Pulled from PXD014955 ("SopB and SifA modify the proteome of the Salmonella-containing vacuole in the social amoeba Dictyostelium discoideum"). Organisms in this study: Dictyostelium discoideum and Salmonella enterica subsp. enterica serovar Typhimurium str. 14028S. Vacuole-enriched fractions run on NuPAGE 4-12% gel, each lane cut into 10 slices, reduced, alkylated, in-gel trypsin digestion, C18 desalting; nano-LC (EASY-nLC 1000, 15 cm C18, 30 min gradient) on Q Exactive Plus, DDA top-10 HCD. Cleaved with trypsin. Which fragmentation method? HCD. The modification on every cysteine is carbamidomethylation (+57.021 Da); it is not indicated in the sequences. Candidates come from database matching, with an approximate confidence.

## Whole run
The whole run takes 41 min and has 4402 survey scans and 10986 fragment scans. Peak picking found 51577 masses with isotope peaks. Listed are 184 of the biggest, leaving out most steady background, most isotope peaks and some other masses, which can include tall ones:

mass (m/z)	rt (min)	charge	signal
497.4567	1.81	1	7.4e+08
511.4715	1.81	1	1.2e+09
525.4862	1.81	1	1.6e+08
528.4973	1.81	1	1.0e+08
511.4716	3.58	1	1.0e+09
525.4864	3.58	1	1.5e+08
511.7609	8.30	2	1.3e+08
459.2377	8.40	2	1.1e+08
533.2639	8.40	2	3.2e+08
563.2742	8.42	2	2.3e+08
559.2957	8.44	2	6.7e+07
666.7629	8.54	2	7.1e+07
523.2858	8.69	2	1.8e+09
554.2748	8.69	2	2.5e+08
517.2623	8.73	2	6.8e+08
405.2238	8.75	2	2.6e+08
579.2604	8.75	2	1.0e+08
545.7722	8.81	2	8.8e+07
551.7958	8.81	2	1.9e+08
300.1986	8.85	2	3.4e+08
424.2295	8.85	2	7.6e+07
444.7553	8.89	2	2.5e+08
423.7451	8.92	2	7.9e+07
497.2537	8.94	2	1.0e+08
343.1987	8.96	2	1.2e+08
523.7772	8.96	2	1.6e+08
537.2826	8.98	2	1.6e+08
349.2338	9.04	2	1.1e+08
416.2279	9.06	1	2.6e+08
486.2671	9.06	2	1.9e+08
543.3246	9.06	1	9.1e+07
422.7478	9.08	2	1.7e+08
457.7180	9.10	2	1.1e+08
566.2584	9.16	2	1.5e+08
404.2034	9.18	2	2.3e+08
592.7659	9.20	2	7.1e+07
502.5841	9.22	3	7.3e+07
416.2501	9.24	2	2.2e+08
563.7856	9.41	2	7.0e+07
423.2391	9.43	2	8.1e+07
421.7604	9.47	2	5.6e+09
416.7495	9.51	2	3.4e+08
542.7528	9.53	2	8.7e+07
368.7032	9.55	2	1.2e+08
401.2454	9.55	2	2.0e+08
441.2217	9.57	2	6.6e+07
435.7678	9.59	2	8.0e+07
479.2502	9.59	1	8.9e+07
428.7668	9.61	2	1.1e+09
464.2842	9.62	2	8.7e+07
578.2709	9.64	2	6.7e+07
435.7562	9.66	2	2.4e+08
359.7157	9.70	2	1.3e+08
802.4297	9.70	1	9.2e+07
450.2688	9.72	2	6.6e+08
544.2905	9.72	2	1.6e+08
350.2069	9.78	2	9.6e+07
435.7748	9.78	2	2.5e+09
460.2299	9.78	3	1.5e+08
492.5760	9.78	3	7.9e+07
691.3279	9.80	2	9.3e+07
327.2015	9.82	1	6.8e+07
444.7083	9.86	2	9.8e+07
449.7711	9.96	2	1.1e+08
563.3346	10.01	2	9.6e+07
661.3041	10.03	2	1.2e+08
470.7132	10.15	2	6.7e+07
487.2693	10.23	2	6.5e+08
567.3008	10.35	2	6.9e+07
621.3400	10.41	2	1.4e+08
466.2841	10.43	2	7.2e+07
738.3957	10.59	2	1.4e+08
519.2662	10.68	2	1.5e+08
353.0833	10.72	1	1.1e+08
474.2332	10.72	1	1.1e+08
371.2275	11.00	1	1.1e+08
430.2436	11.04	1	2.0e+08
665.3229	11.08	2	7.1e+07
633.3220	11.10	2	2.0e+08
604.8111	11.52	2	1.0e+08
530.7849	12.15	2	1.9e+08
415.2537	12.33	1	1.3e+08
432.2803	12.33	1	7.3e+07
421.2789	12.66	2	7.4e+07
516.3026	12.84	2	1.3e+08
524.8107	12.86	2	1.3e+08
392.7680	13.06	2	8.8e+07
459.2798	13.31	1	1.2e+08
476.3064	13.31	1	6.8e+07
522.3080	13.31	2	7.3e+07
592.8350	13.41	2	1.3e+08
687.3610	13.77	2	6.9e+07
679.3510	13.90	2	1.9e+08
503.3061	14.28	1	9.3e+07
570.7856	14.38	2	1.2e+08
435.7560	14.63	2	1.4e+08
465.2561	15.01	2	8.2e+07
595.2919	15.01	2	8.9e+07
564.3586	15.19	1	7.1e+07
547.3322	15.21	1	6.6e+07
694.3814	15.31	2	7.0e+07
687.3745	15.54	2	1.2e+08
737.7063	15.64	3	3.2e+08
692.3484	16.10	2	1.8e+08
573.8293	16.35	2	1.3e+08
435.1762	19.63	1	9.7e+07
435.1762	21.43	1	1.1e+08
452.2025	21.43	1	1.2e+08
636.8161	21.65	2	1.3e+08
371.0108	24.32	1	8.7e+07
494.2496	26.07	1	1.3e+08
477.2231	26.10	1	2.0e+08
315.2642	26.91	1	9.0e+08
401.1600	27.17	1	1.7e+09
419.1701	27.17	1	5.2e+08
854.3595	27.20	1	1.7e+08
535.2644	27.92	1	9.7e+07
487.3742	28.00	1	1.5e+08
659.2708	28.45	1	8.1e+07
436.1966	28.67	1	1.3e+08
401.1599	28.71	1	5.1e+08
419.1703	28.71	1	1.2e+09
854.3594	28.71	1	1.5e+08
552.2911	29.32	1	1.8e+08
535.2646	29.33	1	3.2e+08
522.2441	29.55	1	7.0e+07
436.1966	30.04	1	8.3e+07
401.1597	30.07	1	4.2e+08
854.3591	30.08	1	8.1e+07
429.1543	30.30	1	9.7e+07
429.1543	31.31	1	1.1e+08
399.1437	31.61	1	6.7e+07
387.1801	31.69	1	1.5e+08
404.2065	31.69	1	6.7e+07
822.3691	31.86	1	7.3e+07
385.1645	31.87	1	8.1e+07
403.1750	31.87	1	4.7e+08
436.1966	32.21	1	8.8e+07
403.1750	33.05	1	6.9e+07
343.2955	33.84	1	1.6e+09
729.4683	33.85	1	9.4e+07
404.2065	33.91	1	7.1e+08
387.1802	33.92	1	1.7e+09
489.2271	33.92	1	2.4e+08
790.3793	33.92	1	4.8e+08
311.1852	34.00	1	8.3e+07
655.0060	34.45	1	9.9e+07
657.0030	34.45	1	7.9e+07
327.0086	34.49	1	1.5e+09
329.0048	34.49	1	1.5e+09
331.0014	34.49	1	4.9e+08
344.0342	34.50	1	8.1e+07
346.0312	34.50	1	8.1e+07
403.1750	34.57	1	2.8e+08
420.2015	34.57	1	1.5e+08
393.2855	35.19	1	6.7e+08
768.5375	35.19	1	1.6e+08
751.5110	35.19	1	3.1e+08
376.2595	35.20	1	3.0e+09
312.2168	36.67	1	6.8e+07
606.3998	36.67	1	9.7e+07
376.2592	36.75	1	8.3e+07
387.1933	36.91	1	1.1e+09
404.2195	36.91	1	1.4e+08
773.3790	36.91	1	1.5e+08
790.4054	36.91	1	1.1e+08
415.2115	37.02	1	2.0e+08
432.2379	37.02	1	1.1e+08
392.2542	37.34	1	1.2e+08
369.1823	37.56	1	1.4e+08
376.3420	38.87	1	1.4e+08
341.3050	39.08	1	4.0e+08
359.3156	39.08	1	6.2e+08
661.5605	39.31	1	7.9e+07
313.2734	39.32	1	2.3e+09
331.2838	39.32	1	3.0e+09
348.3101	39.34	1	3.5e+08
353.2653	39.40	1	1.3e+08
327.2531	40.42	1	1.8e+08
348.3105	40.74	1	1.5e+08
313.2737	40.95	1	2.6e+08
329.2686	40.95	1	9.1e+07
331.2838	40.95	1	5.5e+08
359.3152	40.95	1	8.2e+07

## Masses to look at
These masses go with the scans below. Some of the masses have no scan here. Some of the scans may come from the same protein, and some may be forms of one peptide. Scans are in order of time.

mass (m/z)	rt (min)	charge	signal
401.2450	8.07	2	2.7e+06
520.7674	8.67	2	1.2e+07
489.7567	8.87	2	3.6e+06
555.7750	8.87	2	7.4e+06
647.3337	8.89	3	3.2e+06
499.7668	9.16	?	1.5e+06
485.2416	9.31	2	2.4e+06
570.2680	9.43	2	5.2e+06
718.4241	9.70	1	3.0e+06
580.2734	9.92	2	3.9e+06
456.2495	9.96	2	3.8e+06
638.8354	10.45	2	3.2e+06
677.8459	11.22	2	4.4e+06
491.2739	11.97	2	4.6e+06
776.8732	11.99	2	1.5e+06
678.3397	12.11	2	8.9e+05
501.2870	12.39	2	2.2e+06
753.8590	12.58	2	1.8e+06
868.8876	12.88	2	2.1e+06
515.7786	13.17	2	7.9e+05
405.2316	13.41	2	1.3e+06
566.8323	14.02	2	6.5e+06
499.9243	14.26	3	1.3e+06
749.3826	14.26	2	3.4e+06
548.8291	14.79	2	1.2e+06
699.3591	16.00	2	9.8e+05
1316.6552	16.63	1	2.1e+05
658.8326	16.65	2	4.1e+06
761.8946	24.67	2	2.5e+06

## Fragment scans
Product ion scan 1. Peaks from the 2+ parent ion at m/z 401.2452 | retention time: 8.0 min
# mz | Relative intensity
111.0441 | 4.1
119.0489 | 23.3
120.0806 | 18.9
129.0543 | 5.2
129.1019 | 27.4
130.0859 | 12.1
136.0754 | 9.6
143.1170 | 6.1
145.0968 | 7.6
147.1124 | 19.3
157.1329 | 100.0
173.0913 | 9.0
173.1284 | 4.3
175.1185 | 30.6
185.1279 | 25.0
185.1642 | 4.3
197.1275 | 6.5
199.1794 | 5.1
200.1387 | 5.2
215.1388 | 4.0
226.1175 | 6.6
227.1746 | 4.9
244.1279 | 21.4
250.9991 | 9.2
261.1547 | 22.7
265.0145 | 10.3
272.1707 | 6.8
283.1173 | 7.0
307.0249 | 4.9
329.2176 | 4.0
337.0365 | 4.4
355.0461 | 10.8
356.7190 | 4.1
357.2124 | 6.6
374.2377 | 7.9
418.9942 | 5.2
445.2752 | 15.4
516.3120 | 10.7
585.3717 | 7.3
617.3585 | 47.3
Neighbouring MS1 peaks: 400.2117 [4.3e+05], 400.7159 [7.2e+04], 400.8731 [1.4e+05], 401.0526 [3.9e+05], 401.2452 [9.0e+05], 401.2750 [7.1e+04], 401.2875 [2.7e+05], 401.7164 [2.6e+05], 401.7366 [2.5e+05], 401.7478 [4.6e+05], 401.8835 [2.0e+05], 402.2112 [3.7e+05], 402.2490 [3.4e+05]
ID: AITAALNK, 99%
Source protein: Drebrin-like protein (abpE-1, Q557J6)
Annotation:
129.10	y1-H2O
130.09	y1-NH3
145.10	TA-CO internal
147.11	y1
157.13	a2
173.09	TA internal
185.13	b2
197.13	IT-H2O internal
215.14	IT internal
244.13	y2-NH3
261.15	y2
329.22	a4
356.72	y7-H2O++
357.21	b4
374.24	y3
445.28	y4
516.31	y5
617.36	y6

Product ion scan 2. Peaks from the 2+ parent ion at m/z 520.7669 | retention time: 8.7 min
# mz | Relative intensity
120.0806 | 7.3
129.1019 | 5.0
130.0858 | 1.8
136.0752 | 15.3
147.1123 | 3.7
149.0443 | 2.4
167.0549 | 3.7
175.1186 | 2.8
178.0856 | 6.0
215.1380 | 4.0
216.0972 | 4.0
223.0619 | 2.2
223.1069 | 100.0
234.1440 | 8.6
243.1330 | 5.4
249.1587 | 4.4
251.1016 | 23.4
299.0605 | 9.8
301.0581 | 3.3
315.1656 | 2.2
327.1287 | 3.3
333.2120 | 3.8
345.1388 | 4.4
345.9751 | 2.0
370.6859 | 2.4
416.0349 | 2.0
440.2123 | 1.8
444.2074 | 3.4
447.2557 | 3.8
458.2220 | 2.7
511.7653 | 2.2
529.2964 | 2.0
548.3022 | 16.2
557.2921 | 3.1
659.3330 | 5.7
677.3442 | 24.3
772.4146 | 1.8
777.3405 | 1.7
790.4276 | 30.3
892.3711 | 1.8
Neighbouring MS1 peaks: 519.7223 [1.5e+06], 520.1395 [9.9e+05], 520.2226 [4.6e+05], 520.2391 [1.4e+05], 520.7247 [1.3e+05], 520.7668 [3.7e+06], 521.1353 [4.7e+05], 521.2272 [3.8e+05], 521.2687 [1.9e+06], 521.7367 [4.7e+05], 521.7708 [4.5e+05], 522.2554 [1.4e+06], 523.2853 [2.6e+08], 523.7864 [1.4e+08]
ID: SYIETNVSK, 99%
Source protein: Poly [ADP-ribose] polymerase (adprt4, Q55GU8)
Annotation:
129.10	y1-H2O
130.09	y1-NH3
136.08	imm. Y
147.11	y1
215.14	IE-CO internal
216.10	TN internal
223.11	a2
234.14	y2
243.13	IE internal
251.10	b2
315.17	TNV internal
327.13	ETN-H2O internal
333.21	y3
345.14	ETN internal
444.21	ETNV internal
447.26	y4
458.22	IETN internal
548.30	y5
659.33	y6-H2O
677.34	y6
772.41	y7-H2O
790.43	y7

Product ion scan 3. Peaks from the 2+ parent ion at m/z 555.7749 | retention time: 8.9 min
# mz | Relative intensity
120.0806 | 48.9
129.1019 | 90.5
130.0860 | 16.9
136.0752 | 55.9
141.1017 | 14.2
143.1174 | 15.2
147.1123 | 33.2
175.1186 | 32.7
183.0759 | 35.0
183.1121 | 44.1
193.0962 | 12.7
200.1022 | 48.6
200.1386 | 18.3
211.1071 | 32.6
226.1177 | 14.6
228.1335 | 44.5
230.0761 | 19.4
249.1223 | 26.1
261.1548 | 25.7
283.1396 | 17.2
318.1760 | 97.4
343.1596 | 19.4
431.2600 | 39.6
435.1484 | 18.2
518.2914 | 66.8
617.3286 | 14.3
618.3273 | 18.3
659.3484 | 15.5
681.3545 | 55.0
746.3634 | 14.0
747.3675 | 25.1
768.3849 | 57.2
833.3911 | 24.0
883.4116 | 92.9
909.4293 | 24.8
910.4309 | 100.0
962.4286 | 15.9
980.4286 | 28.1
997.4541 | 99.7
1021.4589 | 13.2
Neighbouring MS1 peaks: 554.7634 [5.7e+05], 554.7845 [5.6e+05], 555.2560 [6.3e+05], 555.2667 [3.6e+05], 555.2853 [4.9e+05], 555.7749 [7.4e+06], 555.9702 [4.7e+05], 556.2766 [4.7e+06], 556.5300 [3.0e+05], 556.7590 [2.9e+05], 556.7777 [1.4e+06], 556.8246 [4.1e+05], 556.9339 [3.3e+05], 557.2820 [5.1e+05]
ID: INDSYSIGNK, 99%
Source protein: Poly [ADP-ribose] polymerase (adprt4, Q55GU8)
Annotation:
129.10	y1-H2O
130.09	y1-NH3
136.08	imm. Y
147.11	y1
200.14	a2
211.11	b2-NH3
228.13	b2
230.08	ND internal
261.15	y2
318.18	y3
343.16	b3
431.26	y4
518.29	y5
681.35	y6
768.38	y7
883.41	y8
980.43	y9-NH3
997.45	y9

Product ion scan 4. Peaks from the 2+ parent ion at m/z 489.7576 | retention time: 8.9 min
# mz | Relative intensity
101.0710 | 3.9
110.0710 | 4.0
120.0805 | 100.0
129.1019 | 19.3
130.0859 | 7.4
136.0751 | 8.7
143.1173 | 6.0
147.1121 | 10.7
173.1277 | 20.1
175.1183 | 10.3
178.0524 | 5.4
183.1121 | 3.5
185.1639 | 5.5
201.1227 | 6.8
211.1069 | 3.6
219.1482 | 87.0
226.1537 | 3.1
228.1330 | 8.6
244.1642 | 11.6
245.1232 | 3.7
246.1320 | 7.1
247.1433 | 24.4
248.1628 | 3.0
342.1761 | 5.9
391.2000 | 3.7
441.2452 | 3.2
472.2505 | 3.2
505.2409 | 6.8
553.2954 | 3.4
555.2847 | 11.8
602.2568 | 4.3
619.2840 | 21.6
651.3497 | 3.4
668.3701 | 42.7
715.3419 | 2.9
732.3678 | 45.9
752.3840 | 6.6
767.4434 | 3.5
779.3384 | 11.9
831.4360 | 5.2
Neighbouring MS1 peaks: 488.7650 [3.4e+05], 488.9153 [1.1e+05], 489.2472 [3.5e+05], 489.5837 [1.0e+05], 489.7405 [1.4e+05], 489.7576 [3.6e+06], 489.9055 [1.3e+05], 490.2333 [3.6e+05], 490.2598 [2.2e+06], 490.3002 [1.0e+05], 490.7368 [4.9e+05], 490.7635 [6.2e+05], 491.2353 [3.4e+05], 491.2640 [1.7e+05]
ID: FVINNM[Oxidation]PK, 99%
Source protein: Drebrin-like protein (abpE-1, Q557J6)
Annotation:
120.08	imm. F
129.10	y1-H2O
130.09	y1-NH3
147.11	y1
219.15	a2
226.15	y2-H2O
228.13	IN internal
244.16	y2
247.14	b2
342.18	INN internal
391.20	y3
441.25	y4-CH4SO
505.24	y4
555.28	y5-CH4SO
602.26	y5-NH3
619.28	y5
668.37	y6-CH4SO
715.34	y6-NH3
732.37	y6
831.44	y7

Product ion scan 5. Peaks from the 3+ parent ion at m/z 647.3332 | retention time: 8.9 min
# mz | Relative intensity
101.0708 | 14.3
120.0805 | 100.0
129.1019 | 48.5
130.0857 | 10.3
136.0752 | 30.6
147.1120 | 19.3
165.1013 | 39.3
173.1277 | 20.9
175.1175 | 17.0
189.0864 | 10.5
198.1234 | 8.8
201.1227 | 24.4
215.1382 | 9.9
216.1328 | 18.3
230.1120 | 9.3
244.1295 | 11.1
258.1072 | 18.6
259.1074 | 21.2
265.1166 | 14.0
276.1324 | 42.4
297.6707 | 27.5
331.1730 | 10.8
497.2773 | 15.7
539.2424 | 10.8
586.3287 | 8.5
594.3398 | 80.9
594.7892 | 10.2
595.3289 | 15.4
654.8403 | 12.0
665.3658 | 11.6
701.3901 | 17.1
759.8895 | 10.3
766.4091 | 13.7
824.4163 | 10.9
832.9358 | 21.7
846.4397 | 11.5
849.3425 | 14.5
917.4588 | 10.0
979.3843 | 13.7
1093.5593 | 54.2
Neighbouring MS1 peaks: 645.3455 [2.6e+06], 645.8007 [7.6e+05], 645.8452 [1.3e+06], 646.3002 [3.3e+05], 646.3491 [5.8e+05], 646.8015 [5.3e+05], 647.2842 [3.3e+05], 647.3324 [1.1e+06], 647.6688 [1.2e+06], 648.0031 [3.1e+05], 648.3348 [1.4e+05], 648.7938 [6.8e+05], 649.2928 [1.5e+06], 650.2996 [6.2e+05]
ID: FQEQVSKPTETAPPQPR, 99%
Source protein: Drebrin-like protein (abpE-1, Q557J6)
Annotation:
101.07	imm. Q
120.08	imm. F
175.12	y1
198.12	SK-H2O internal
216.13	SK internal
230.11	QE-CO internal
258.11	QE internal
259.11	b2-NH3
276.13	b2
297.67	y5++
497.28	y4
594.34	y5
654.84	y12++
665.37	y6
759.89	y14-NH3++
766.41	y7
824.42	y15-NH3++
832.94	y15++
1093.56	y10

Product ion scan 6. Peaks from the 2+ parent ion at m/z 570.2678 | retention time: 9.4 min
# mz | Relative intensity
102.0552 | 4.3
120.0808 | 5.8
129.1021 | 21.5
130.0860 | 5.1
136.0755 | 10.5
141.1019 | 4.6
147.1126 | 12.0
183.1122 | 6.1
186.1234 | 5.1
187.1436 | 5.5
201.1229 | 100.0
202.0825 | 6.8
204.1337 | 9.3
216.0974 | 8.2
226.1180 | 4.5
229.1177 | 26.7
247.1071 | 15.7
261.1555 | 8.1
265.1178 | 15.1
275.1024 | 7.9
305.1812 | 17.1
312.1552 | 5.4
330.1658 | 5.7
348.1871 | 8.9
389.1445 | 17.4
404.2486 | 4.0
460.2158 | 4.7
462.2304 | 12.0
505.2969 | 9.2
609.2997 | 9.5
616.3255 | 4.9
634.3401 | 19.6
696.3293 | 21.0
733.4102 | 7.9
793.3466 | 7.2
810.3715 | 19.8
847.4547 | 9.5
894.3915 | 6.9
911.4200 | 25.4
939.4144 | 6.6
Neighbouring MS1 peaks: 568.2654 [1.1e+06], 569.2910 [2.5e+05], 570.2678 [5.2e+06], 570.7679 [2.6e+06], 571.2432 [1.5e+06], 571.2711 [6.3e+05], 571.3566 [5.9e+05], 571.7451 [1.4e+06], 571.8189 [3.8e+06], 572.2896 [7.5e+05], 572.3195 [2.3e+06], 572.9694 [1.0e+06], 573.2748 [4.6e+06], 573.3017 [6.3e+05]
ID: DLTNSFNSNK, 99%
Source protein: Poly [ADP-ribose] polymerase (adprt4, Q55GU8)
Annotation:
120.08	imm. F
129.10	y1-H2O
130.09	y1-NH3
147.11	y1
201.12	a2
202.08	NS internal
216.10	TN internal
229.12	b2
261.16	y2
312.16	b3-H2O
330.17	b3
348.19	y3
462.23	y4
609.30	y5
696.33	y6
793.35	y7-NH3
810.37	y7
894.39	y8-NH3
911.42	y8

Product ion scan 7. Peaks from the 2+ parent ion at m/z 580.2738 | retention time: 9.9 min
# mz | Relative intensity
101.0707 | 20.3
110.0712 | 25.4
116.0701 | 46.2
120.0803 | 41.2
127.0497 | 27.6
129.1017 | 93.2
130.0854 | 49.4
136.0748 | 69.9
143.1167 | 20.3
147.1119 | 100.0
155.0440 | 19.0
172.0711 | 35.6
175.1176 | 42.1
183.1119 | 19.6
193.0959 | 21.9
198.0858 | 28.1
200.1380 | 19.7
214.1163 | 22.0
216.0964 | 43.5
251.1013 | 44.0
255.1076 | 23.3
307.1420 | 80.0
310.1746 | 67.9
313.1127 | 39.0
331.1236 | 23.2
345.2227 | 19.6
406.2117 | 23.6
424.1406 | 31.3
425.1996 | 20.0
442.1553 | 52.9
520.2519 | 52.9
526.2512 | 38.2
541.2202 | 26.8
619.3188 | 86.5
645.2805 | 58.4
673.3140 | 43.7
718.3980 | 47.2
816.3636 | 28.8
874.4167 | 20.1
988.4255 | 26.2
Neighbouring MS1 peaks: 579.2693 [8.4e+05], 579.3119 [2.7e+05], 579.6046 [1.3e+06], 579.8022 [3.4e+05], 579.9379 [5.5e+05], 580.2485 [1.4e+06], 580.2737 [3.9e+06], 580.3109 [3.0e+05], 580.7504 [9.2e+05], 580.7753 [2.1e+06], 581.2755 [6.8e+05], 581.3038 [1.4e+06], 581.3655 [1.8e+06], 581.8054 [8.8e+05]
ID: [Gln->pyro-Glu]-QDSQVVNVCK, 99%
Source protein: Poly [ADP-ribose] polymerase (adprt4, Q55GU8)
Annotation:
101.07	imm. Q
129.10	y1-H2O
130.09	y1-NH3
147.11	y1
307.14	y2
313.11	DSQ-H2O internal
331.12	DSQ internal
406.21	y3
424.14	b4-H2O
442.16	b4
520.25	y4
541.22	b5
619.32	y5

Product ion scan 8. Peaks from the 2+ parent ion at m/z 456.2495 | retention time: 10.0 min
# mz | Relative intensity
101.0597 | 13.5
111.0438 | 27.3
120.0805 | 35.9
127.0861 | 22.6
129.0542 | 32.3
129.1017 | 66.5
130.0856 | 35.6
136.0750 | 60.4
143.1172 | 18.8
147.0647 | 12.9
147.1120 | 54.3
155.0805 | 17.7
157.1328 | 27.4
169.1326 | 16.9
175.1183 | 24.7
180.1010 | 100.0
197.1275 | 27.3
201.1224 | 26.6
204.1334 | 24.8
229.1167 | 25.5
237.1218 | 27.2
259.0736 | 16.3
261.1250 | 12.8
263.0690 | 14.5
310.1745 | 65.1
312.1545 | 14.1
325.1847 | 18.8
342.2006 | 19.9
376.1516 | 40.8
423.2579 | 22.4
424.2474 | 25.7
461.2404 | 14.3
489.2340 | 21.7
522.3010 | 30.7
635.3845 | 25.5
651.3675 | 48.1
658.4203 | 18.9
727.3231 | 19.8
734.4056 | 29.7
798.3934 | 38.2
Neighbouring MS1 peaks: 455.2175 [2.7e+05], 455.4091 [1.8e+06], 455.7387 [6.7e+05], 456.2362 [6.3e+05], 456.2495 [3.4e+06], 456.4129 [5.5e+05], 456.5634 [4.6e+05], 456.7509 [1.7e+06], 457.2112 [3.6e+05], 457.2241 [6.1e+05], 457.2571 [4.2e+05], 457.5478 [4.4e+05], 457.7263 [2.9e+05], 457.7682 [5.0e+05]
ID: LM[Oxidation]DIIYK, 99%
Source protein: Poly [ADP-ribose] polymerase (adprt4, Q55GU8)
Annotation:
129.10	y1-H2O
130.09	y1-NH3
136.08	imm. Y
147.11	y1
197.13	b2-CH4SO
261.13	b2
310.17	y2
312.15	b3-CH4SO
342.20	DII internal
376.15	b3
423.26	y3
424.25	precursor-CH4SO++
461.24	a4
489.23	b4
651.37	y5
734.41	y6-CH4SO

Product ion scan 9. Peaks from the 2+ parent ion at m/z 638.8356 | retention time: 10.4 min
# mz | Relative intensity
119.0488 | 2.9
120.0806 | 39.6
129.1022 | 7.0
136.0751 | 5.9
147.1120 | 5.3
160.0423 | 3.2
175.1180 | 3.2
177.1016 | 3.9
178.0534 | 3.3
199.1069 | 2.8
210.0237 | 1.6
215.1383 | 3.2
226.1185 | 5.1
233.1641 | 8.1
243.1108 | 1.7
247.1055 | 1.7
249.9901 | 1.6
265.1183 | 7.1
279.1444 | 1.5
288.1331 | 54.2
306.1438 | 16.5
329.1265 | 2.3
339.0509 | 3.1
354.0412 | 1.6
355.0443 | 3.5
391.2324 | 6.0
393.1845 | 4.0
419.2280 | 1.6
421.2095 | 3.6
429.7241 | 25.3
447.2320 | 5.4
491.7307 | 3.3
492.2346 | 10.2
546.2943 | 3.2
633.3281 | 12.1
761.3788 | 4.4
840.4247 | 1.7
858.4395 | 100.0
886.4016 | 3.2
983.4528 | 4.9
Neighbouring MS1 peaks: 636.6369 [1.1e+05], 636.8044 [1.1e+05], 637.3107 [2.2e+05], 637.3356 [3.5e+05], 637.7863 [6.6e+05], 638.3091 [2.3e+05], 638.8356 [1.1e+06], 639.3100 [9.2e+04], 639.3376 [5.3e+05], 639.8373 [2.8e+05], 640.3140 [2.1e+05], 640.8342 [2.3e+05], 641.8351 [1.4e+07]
ID: GTFIPQSVSQGR, 99%
Source protein: Drebrin-like protein (abpE-1, Q557J6)
Annotation:
120.08	imm. F
175.12	y1
226.12	PQ internal
288.13	b3-H2O
306.14	b3
391.23	a4
419.23	b4
421.21	y8-NH3++
429.72	y8++
447.23	y4
546.29	y5
633.33	y6
761.38	y7
840.42	y8-H2O
858.44	y8

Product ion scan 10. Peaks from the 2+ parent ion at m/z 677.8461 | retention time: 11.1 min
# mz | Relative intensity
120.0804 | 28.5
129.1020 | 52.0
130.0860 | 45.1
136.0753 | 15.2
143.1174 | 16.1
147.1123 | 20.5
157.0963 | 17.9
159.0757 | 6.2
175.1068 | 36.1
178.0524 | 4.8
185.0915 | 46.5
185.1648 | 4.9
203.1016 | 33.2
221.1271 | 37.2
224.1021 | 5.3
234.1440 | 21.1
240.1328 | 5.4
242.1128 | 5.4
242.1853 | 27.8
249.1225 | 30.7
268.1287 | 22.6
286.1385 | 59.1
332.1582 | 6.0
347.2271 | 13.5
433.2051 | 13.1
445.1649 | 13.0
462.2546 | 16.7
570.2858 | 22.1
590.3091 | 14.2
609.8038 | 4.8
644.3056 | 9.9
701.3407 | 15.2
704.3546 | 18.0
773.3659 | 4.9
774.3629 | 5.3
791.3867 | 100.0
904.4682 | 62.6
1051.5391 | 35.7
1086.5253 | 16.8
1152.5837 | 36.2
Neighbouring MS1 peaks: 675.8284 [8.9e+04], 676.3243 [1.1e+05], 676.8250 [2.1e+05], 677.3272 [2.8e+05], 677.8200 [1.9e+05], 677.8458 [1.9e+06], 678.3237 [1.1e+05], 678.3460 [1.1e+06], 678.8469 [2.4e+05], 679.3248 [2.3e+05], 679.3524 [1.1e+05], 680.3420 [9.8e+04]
ID: TTTFLSNQDLSK, 99%
Source protein: Poly [ADP-ribose] polymerase (adprt4, Q55GU8)
Annotation:
120.08	imm. F
129.10	y1-H2O
130.09	y1-NH3
147.11	y1
175.11	a2
185.09	b2-H2O
203.10	b2
221.13	TF-CO internal
234.14	y2
249.12	TF internal
286.14	b3-H2O
347.23	y3
433.21	b4-H2O
445.16	SNQD internal
462.25	y4
590.31	y5
704.35	y6
774.36	y7-NH3
791.39	y7
904.47	y8
1051.54	y9
1152.58	y10

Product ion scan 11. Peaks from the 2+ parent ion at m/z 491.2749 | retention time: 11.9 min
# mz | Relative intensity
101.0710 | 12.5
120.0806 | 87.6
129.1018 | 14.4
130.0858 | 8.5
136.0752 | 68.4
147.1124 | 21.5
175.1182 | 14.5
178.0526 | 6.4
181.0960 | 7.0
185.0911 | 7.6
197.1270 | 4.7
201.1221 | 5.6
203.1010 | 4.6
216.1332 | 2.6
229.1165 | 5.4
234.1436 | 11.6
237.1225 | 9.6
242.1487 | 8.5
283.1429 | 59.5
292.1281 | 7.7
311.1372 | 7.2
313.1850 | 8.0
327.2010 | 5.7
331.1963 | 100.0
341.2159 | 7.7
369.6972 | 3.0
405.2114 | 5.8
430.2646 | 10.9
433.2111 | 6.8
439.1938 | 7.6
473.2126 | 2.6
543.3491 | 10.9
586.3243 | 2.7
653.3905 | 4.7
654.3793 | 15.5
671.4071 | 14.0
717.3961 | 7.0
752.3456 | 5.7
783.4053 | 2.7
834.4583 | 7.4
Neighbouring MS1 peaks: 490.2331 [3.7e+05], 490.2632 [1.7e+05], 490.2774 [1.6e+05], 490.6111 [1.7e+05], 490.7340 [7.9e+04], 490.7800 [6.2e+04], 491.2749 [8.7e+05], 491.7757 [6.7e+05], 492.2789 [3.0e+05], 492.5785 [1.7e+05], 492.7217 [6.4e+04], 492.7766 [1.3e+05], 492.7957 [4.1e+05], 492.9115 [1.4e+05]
ID: FYQLVPSK, 99%
Source protein: Poly [ADP-ribose] polymerase (adprt4, Q55GU8)
Annotation:
101.07	imm. Q
120.08	imm. F
129.10	y1-H2O
130.09	y1-NH3
136.08	imm. Y
147.11	y1
185.09	PS internal
197.13	VP internal
216.13	y2-H2O
234.14	y2
242.15	QL internal
283.14	a2
292.13	YQ internal
311.14	b2
313.19	y3-H2O
327.20	y6-H2O++
331.20	y3
341.22	QLV internal
405.21	YQL internal
430.26	y4
439.19	b3
543.35	y5
653.39	y6-H2O
654.38	y6-NH3
671.41	y6

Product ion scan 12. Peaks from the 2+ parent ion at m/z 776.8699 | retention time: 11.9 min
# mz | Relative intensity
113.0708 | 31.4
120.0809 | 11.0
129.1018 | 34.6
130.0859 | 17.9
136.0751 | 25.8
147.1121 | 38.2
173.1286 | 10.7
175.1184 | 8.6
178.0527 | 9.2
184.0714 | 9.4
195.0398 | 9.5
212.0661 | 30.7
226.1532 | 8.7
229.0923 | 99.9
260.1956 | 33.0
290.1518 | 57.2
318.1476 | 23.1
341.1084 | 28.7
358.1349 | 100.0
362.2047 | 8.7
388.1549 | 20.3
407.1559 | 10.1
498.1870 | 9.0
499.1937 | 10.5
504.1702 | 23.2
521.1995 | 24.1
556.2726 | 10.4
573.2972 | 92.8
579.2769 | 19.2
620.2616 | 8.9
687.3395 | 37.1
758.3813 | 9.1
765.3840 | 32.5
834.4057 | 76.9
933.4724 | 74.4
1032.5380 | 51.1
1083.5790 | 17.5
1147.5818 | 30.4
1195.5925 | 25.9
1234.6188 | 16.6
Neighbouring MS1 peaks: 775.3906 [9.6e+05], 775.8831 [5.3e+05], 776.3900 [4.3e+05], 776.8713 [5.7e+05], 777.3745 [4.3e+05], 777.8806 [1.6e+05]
ID: NNEYVVFNPNQSK, 99%
Source protein: Poly [ADP-ribose] polymerase (adprt4, Q55GU8)
Annotation:
120.08	imm. F
129.10	y1-H2O
130.09	y1-NH3
136.08	imm. Y
147.11	y1
212.07	b2-NH3
229.09	b2
341.11	b3-NH3
358.13	b3
362.20	y3
407.16	NEY internal
504.17	b4-NH3
521.20	b4
556.27	y5-NH3
573.30	y5
620.26	b5
687.34	y6
834.41	y7
933.47	y8
1032.54	y9
1195.59	y10

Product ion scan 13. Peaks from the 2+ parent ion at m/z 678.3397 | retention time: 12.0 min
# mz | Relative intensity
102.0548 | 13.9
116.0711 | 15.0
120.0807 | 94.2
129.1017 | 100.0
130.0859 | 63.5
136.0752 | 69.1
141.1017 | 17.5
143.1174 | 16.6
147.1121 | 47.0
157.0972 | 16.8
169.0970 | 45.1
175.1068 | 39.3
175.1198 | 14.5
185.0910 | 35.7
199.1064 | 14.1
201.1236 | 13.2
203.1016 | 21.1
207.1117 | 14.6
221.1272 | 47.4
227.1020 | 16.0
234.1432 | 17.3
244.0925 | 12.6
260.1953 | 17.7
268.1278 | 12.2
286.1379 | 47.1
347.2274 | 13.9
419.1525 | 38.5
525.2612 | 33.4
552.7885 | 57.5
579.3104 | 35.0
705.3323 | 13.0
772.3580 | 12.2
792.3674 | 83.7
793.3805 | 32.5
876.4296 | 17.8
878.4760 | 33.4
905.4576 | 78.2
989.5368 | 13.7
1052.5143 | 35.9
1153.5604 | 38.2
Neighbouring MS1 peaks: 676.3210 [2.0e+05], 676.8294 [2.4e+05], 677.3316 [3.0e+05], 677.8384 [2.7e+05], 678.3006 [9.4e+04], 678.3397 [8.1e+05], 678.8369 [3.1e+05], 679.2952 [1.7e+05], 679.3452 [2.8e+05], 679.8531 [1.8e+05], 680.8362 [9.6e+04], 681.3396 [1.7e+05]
ID: TTTFLSNQ[Deamidated]DLSK, 50% or TTTFLSN[Deamidated]QDLSK, 50%
Localization is not certain.
Source protein: Poly [ADP-ribose] polymerase (adprt4, Q55GU8)
Annotation for the first candidate:
120.08	imm. F
129.10	y1-H2O
130.09	y1-NH3
147.11	y1
175.11	a2
185.09	b2-H2O
201.12	LS internal
203.10	b2
234.14	y2
244.09	NQ[Deamidated] internal
286.14	b3-H2O
347.23	y3
705.33	y6
792.37	y7
905.46	y8
1052.51	y9
1153.56	y10

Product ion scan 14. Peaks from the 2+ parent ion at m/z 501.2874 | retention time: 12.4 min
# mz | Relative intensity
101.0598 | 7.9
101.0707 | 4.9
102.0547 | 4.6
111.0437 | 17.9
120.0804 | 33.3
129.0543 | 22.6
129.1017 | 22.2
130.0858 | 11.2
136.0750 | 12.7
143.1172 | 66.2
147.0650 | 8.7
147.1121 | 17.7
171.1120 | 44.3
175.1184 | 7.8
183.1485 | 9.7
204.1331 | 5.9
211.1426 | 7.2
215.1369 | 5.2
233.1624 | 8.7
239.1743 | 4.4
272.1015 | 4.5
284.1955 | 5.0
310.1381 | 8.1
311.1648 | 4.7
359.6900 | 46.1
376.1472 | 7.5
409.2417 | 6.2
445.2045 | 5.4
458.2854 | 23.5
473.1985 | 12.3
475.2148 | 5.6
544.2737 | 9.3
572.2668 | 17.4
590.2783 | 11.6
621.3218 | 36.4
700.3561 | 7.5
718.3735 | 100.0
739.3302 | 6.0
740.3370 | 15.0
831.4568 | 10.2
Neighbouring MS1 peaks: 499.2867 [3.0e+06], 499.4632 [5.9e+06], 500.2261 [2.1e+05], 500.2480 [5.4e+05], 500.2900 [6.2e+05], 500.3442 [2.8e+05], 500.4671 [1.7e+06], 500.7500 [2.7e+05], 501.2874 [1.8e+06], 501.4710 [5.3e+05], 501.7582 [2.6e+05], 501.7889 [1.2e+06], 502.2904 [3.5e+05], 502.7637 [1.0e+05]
ID: GILPPDYVK, 99%
Source protein: Poly [ADP-ribose] polymerase (adprt4, Q55GU8)
Annotation:
129.10	y1-H2O
130.09	y1-NH3
136.08	imm. Y
143.12	a2
147.11	y1
171.11	b2
183.15	LP-CO internal
211.14	LP internal
284.20	b3
310.14	PPD internal
311.16	y5++
359.69	y6++
376.15	PDY internal
409.24	y3
473.20	PPDY internal
475.21	PDYV internal
572.27	PPDYV internal
621.32	y5
700.36	y6-H2O
718.37	y6
831.46	y7

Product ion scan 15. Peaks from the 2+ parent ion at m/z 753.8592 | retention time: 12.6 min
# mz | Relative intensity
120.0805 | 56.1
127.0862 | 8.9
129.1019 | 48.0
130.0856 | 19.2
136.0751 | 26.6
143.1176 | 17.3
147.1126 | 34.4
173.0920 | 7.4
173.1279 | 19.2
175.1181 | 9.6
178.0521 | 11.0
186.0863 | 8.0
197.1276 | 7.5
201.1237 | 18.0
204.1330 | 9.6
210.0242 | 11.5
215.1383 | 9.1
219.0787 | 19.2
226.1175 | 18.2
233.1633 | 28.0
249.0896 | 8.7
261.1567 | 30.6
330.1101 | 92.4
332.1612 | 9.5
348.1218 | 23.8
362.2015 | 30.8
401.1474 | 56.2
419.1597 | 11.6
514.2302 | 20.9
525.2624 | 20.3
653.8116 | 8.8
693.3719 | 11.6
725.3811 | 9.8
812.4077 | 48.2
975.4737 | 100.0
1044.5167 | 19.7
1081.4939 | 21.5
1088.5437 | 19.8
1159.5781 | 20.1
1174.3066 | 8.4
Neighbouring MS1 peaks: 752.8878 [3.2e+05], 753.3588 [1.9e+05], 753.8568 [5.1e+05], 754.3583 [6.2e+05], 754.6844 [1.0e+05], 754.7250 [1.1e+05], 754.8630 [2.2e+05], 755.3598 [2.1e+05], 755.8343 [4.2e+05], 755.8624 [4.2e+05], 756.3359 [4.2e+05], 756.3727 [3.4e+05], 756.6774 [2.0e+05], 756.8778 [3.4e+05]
ID: EAM[Oxidation]ALYSSIYSQK, 99%
Source protein: Poly [ADP-ribose] polymerase (adprt4, Q55GU8)
Annotation:
129.10	y1-H2O
130.09	y1-NH3
136.08	imm. Y
147.11	y1
173.09	a2
173.13	SI-CO internal
201.12	SI internal
219.08	AM[Oxidation] internal
330.11	b3-H2O
332.16	M[Oxidation]AL internal
348.12	b3
362.20	y3
401.15	b4-H2O
419.16	b4
514.23	b5-H2O
525.26	y4
653.81	y11++
725.38	y6
812.41	y7
975.47	y8
1088.54	y9
1159.58	y10

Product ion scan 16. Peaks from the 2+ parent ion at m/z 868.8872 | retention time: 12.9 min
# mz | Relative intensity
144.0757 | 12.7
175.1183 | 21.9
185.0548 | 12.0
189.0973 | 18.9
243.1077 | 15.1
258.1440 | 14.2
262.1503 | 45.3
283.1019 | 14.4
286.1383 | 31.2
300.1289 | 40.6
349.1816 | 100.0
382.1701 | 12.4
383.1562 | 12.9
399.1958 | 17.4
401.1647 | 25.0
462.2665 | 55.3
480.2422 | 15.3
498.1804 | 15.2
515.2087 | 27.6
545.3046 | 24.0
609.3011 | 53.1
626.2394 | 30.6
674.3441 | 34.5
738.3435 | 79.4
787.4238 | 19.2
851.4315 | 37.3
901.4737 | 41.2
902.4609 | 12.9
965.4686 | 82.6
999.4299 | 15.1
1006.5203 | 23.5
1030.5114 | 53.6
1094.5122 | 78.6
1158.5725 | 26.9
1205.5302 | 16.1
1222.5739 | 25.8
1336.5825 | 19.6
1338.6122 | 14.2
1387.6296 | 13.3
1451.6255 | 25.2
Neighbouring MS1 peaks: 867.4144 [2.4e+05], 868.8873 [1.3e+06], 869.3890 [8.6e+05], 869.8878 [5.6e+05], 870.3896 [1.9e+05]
ID: DGIDNQENLEM[Oxidation]LSSR, 99%
Source protein: Poly [ADP-ribose] polymerase (adprt4, Q55GU8)
Annotation:
175.12	y1
243.11	NQ internal
258.14	a3
262.15	y2
286.14	b3
349.18	y3
383.16	b4-H2O
401.16	b4
462.27	y4
498.18	b5-NH3
515.21	b5
545.30	y5-CH4SO
609.30	y5
626.24	b6-NH3
674.34	y6-CH4SO
738.34	y6
787.42	y7-CH4SO
851.43	y7
901.47	y8-CH4SO
965.47	y8
999.43	b9
1030.51	y9-CH4SO
1094.51	y9
1158.57	y10-CH4SO
1222.57	y10

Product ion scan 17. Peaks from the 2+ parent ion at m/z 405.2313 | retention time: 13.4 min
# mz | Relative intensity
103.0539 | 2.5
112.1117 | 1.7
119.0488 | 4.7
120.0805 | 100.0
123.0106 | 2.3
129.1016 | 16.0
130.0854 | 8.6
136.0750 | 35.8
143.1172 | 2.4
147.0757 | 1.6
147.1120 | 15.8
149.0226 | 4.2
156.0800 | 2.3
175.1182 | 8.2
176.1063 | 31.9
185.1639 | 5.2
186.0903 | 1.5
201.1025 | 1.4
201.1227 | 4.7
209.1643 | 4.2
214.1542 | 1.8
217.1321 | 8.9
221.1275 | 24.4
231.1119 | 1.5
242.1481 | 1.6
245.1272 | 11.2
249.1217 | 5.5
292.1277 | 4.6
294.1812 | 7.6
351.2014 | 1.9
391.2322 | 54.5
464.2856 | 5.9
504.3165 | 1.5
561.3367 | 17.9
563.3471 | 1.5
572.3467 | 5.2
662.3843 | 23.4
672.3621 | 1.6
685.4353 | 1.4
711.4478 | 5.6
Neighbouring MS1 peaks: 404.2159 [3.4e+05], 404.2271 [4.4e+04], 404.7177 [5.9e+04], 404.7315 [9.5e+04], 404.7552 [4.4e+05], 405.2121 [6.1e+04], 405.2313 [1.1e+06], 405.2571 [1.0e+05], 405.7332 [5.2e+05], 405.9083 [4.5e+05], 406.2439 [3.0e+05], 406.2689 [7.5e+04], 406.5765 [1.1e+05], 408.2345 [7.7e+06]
ID: FTGLPFK, 99%
Source protein: Fumarate hydratase, mitochondrial (fumH, Q54VA2)
Annotation:
120.08	imm. F
129.10	y1-H2O
130.09	y1-NH3
147.11	y1
217.13	PF-CO internal
221.13	a2
231.11	b2-H2O
245.13	PF internal
249.12	b2
294.18	y2
391.23	y3
504.32	y4
561.34	y5
662.38	y6

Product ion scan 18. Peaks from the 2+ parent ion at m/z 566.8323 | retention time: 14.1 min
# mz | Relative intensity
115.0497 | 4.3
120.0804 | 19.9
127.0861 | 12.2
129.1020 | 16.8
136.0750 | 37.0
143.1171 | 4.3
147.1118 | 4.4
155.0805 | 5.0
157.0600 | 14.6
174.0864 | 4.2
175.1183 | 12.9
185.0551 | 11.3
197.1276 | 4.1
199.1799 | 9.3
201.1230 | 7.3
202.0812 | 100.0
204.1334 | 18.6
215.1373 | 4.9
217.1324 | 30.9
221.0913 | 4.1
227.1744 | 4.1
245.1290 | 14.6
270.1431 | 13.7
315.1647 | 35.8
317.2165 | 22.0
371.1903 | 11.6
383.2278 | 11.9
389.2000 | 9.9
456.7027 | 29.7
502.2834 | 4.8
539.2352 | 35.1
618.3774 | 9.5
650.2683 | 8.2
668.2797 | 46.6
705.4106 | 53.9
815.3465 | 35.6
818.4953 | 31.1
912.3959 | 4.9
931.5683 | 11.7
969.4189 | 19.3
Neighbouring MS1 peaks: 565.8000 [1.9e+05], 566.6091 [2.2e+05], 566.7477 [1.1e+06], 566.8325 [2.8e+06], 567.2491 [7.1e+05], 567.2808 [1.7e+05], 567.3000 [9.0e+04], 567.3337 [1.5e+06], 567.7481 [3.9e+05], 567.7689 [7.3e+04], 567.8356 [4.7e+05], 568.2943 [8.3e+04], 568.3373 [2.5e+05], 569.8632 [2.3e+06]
ID: SNLLSSTIIGK, 99%
Source protein: Poly [ADP-ribose] polymerase (adprt4, Q55GU8)
Annotation:
129.10	y1-H2O
147.11	y1
174.09	a2
185.06	b2-NH3
197.13	TI-H2O internal
199.18	LL-CO internal
201.12	LS internal
202.08	b2
204.13	y2
215.14	TI internal
227.17	LL internal
315.16	b3
317.22	y3
389.20	LSST internal
618.38	y6
705.41	y7
818.50	y8
Apparently also in the isolation window: YGPFEGFCR/2 at m/z 566.75, with y1 175.12, b2 221.09, y4 539.24, y5 668.28, y6 815.35, y7 912.40, y8 969.42

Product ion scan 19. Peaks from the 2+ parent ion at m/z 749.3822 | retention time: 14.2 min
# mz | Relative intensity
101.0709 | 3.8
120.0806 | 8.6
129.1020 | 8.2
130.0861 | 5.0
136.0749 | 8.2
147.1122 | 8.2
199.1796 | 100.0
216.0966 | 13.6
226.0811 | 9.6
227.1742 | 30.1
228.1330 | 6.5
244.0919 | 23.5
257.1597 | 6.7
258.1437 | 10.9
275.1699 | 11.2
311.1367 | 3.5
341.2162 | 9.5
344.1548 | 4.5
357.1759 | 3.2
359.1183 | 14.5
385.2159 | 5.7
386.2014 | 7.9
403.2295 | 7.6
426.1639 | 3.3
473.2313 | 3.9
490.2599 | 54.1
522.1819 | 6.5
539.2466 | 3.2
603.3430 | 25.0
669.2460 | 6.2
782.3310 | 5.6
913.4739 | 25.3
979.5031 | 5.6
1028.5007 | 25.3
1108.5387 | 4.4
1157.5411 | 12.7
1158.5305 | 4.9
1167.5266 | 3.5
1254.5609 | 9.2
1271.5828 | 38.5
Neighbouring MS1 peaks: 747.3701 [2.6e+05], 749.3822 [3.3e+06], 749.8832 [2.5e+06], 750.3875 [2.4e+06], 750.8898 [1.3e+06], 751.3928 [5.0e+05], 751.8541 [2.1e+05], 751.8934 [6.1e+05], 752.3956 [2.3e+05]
ID: LINEDYFISQQK, 99%
Source protein: Poly [ADP-ribose] polymerase (adprt4, Q55GU8)
Annotation:
101.07	imm. Q
120.08	imm. F
129.10	y1-H2O
130.09	y1-NH3
136.07	imm. Y
147.11	y1
199.18	a2
216.10	SQ internal
226.08	NE-H2O internal
227.17	b2
228.13	IN internal
244.09	NE internal
257.16	y2-H2O
258.14	y2-NH3
275.17	y2
311.14	YF internal
341.22	b3
344.15	SQQ internal
357.18	INE internal
359.12	NED internal
385.22	y3-H2O
386.20	y3-NH3
403.23	y3
426.16	DYF internal
473.23	y4-NH3
490.26	y4
522.18	NEDY internal
539.25	DYFI internal
603.34	y5
913.47	y7
1028.50	y8
1157.54	y9
1254.56	y10-NH3
1271.58	y10

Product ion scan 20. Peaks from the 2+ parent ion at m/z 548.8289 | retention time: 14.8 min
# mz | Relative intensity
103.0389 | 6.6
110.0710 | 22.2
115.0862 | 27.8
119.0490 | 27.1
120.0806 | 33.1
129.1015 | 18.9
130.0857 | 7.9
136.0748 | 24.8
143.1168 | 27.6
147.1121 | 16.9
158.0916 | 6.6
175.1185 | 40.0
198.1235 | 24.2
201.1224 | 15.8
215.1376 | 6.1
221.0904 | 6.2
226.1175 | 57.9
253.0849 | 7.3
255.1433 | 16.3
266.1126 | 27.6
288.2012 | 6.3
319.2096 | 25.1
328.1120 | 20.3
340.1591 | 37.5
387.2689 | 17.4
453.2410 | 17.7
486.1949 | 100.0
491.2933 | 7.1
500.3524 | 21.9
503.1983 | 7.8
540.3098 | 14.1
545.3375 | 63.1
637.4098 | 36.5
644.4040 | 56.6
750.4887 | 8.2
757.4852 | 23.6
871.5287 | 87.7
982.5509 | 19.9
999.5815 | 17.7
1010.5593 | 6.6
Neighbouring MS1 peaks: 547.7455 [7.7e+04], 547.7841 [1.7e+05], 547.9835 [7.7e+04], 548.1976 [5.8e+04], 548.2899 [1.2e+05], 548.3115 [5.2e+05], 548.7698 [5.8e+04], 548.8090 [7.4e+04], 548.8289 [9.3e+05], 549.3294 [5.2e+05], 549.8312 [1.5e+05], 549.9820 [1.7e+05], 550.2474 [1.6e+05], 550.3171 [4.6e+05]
ID: PQNLVGLLSR, 98%
Source protein: Poly [ADP-ribose] polymerase (adprt4, Q55GU8)
Annotation:
158.09	y1-NH3
175.12	y1
198.12	a2
201.12	LS internal
226.12	b2
340.16	b3
453.24	b4
491.29	y9-H2O++
540.31	precursor-NH3++
545.34	y5
644.40	y6
757.49	y7
871.53	y8
982.55	y9-NH3
999.58	y9

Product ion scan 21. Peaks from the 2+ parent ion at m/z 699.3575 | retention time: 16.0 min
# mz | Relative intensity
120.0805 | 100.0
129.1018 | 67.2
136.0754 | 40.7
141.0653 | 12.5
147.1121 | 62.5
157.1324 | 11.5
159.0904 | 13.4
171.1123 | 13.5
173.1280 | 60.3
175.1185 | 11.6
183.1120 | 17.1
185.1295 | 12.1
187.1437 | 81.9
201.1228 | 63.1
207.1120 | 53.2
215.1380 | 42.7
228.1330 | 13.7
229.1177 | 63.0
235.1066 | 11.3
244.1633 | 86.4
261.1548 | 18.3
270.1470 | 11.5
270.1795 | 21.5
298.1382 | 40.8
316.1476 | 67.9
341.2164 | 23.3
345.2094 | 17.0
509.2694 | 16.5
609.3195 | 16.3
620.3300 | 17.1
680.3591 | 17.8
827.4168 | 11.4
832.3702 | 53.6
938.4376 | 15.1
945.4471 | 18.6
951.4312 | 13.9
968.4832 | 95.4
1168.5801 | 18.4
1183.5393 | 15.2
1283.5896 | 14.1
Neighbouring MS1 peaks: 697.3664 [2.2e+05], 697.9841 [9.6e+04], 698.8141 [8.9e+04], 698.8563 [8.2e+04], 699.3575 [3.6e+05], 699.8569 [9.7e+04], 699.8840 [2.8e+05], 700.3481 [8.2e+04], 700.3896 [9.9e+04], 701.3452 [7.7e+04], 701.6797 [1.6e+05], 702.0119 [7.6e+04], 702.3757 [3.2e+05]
ID: LDSLSNFQFTPK as its M+1 isotope, 99%
Source protein: U3 small nucleolar ribonucleoprotein protein MPP10 (mpp10, Q54X28)
Annotation:
120.08	imm. F
129.10	y1-H2O
147.11	y1
201.12	a2
229.12	b2
244.16	y2
298.14	b3-H2O
316.15	b3
345.21	y3
620.33	y5
951.43	y8-NH3
968.48	y8
1168.58	y10
1283.59	y11

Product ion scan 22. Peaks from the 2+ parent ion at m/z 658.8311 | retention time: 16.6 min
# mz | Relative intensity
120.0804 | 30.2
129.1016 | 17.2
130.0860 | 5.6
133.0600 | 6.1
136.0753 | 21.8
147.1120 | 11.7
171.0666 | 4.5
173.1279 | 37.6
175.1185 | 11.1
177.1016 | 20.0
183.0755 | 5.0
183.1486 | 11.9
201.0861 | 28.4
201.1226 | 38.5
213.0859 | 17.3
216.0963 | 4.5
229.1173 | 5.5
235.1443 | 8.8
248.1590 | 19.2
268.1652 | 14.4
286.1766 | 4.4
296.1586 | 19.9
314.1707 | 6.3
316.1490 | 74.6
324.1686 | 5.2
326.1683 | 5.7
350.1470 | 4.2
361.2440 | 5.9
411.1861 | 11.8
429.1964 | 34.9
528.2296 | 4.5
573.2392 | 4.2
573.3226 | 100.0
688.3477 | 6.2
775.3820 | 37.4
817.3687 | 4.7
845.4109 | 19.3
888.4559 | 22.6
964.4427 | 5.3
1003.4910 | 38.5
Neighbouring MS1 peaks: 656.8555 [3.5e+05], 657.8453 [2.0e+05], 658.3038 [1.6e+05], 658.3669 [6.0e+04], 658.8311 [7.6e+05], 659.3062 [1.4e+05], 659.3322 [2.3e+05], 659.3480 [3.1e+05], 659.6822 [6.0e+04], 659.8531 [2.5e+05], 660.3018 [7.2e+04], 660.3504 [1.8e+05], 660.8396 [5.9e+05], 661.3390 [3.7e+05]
ID: [Acetyl]-ASLDISDPDITK, 99%
Source protein: Drebrin-like protein (abpE-1, Q557J6)
Annotation:
129.10	y1-H2O
130.09	y1-NH3
147.11	y1
173.13	SL-CO internal
183.08	b2-H2O
201.09	b2
201.12	SL internal
213.09	DP internal
229.12	LD internal
248.16	y2
286.18	a3
296.16	b3-H2O
314.17	b3
316.15	SLD internal
326.17	PDI internal
361.24	y3
411.19	b4-H2O
429.20	b4
573.32	y5
688.35	y6
775.38	y7
888.46	y8
1003.49	y9

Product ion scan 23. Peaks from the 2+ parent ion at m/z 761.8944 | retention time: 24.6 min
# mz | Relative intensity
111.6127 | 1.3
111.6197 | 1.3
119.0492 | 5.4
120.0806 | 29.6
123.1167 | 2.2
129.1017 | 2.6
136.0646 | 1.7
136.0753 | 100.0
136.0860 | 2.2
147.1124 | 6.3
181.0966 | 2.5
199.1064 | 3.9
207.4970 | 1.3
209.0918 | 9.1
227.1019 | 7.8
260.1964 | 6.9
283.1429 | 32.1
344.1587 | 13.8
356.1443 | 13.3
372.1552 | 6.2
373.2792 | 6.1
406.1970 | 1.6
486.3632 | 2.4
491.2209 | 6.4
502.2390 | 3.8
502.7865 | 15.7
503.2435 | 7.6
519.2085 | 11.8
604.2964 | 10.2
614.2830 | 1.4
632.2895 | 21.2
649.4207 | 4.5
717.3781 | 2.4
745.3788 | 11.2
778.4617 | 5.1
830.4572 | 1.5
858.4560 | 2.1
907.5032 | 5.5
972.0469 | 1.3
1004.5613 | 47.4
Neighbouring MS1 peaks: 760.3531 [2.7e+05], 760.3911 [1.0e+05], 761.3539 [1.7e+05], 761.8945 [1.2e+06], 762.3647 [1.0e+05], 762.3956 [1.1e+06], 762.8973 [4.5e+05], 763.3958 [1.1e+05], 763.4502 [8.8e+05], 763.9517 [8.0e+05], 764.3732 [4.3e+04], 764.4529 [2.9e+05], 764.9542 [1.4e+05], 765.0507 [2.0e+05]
ID: [Gln->pyro-Glu]-QPYFPEEYLILK, 99%
Source protein: Poly [ADP-ribose] polymerase (adprt4, Q55GU8)
Annotation:
120.08	imm. F
129.10	y1-H2O
136.08	imm. Y
147.11	y1
181.10	a2
199.11	PE-CO internal
209.09	b2
227.10	PE internal
260.20	y2
344.16	a3
356.14	PEE internal
372.16	b3
373.28	y3
406.20	EYL internal
486.36	y4
502.79	y8++
519.21	PEEY internal
632.29	PEEYL internal
649.42	y5
745.38	PEEYLI internal
778.46	y6
907.50	y7
1004.56	y8

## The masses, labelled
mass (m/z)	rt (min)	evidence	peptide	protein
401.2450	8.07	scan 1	AITAALNK	abpE-1
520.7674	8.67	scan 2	SYIETNVSK	adprt4
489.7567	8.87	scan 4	FVINNM[Oxidation]PK	abpE-1
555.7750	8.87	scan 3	INDSYSIGNK	adprt4
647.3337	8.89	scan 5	FQEQVSKPTETAPPQPR	abpE-1
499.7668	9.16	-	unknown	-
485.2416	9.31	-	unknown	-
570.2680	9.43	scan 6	DLTNSFNSNK	adprt4
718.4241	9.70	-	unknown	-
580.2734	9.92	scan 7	[Gln->pyro-Glu]-QDSQVVNVCK	adprt4
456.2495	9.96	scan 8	LM[Oxidation]DIIYK	adprt4
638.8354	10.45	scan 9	GTFIPQSVSQGR	abpE-1
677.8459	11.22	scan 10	TTTFLSNQDLSK	adprt4
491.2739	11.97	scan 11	FYQLVPSK	adprt4
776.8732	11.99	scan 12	NNEYVVFNPNQSK	adprt4
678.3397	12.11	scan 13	TTTFLSNQ[Deamidated]DLSK (site uncertain)	adprt4
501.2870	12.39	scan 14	GILPPDYVK	adprt4
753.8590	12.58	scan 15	EAM[Oxidation]ALYSSIYSQK	adprt4
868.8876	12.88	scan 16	DGIDNQENLEM[Oxidation]LSSR	adprt4
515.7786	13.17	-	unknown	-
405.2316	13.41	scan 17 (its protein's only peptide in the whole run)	FTGLPFK	fumH (rests on one peptide)
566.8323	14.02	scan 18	SNLLSSTIIGK	adprt4
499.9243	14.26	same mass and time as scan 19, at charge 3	LINEDYFISQQK	adprt4
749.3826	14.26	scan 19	LINEDYFISQQK	adprt4
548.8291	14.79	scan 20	PQNLVGLLSR	adprt4
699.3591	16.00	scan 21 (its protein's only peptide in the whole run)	LDSLSNFQFTPK as its M+1 isotope	mpp10 (rests on one peptide)
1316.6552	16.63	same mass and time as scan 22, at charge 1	[Acetyl]-ASLDISDPDITK	abpE-1
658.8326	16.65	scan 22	[Acetyl]-ASLDISDPDITK	abpE-1
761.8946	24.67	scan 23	[Gln->pyro-Glu]-QPYFPEEYLILK	adprt4

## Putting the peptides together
- Scans 1, 4, 5, 9 and 22: 5 peptides of Drebrin-like protein (abpE-1, Q557J6). These scans cover residues 2-13, 69-76, 125-132, 150-161 and 253-269 of its 481 residues.
- Scans 2, 3, 6, 7, 8, 10, 11, 12, 13, 14, 15, 16, 18, 19, 20 and 23: 15 peptides of Poly [ADP-ribose] polymerase (adprt4, Q55GU8). These scans cover residues 72-83, 86-97, 106-125, 160-182, 233-245, 307-322, 370-392, 424-433, 517-535 and 619-631 of its 644 residues.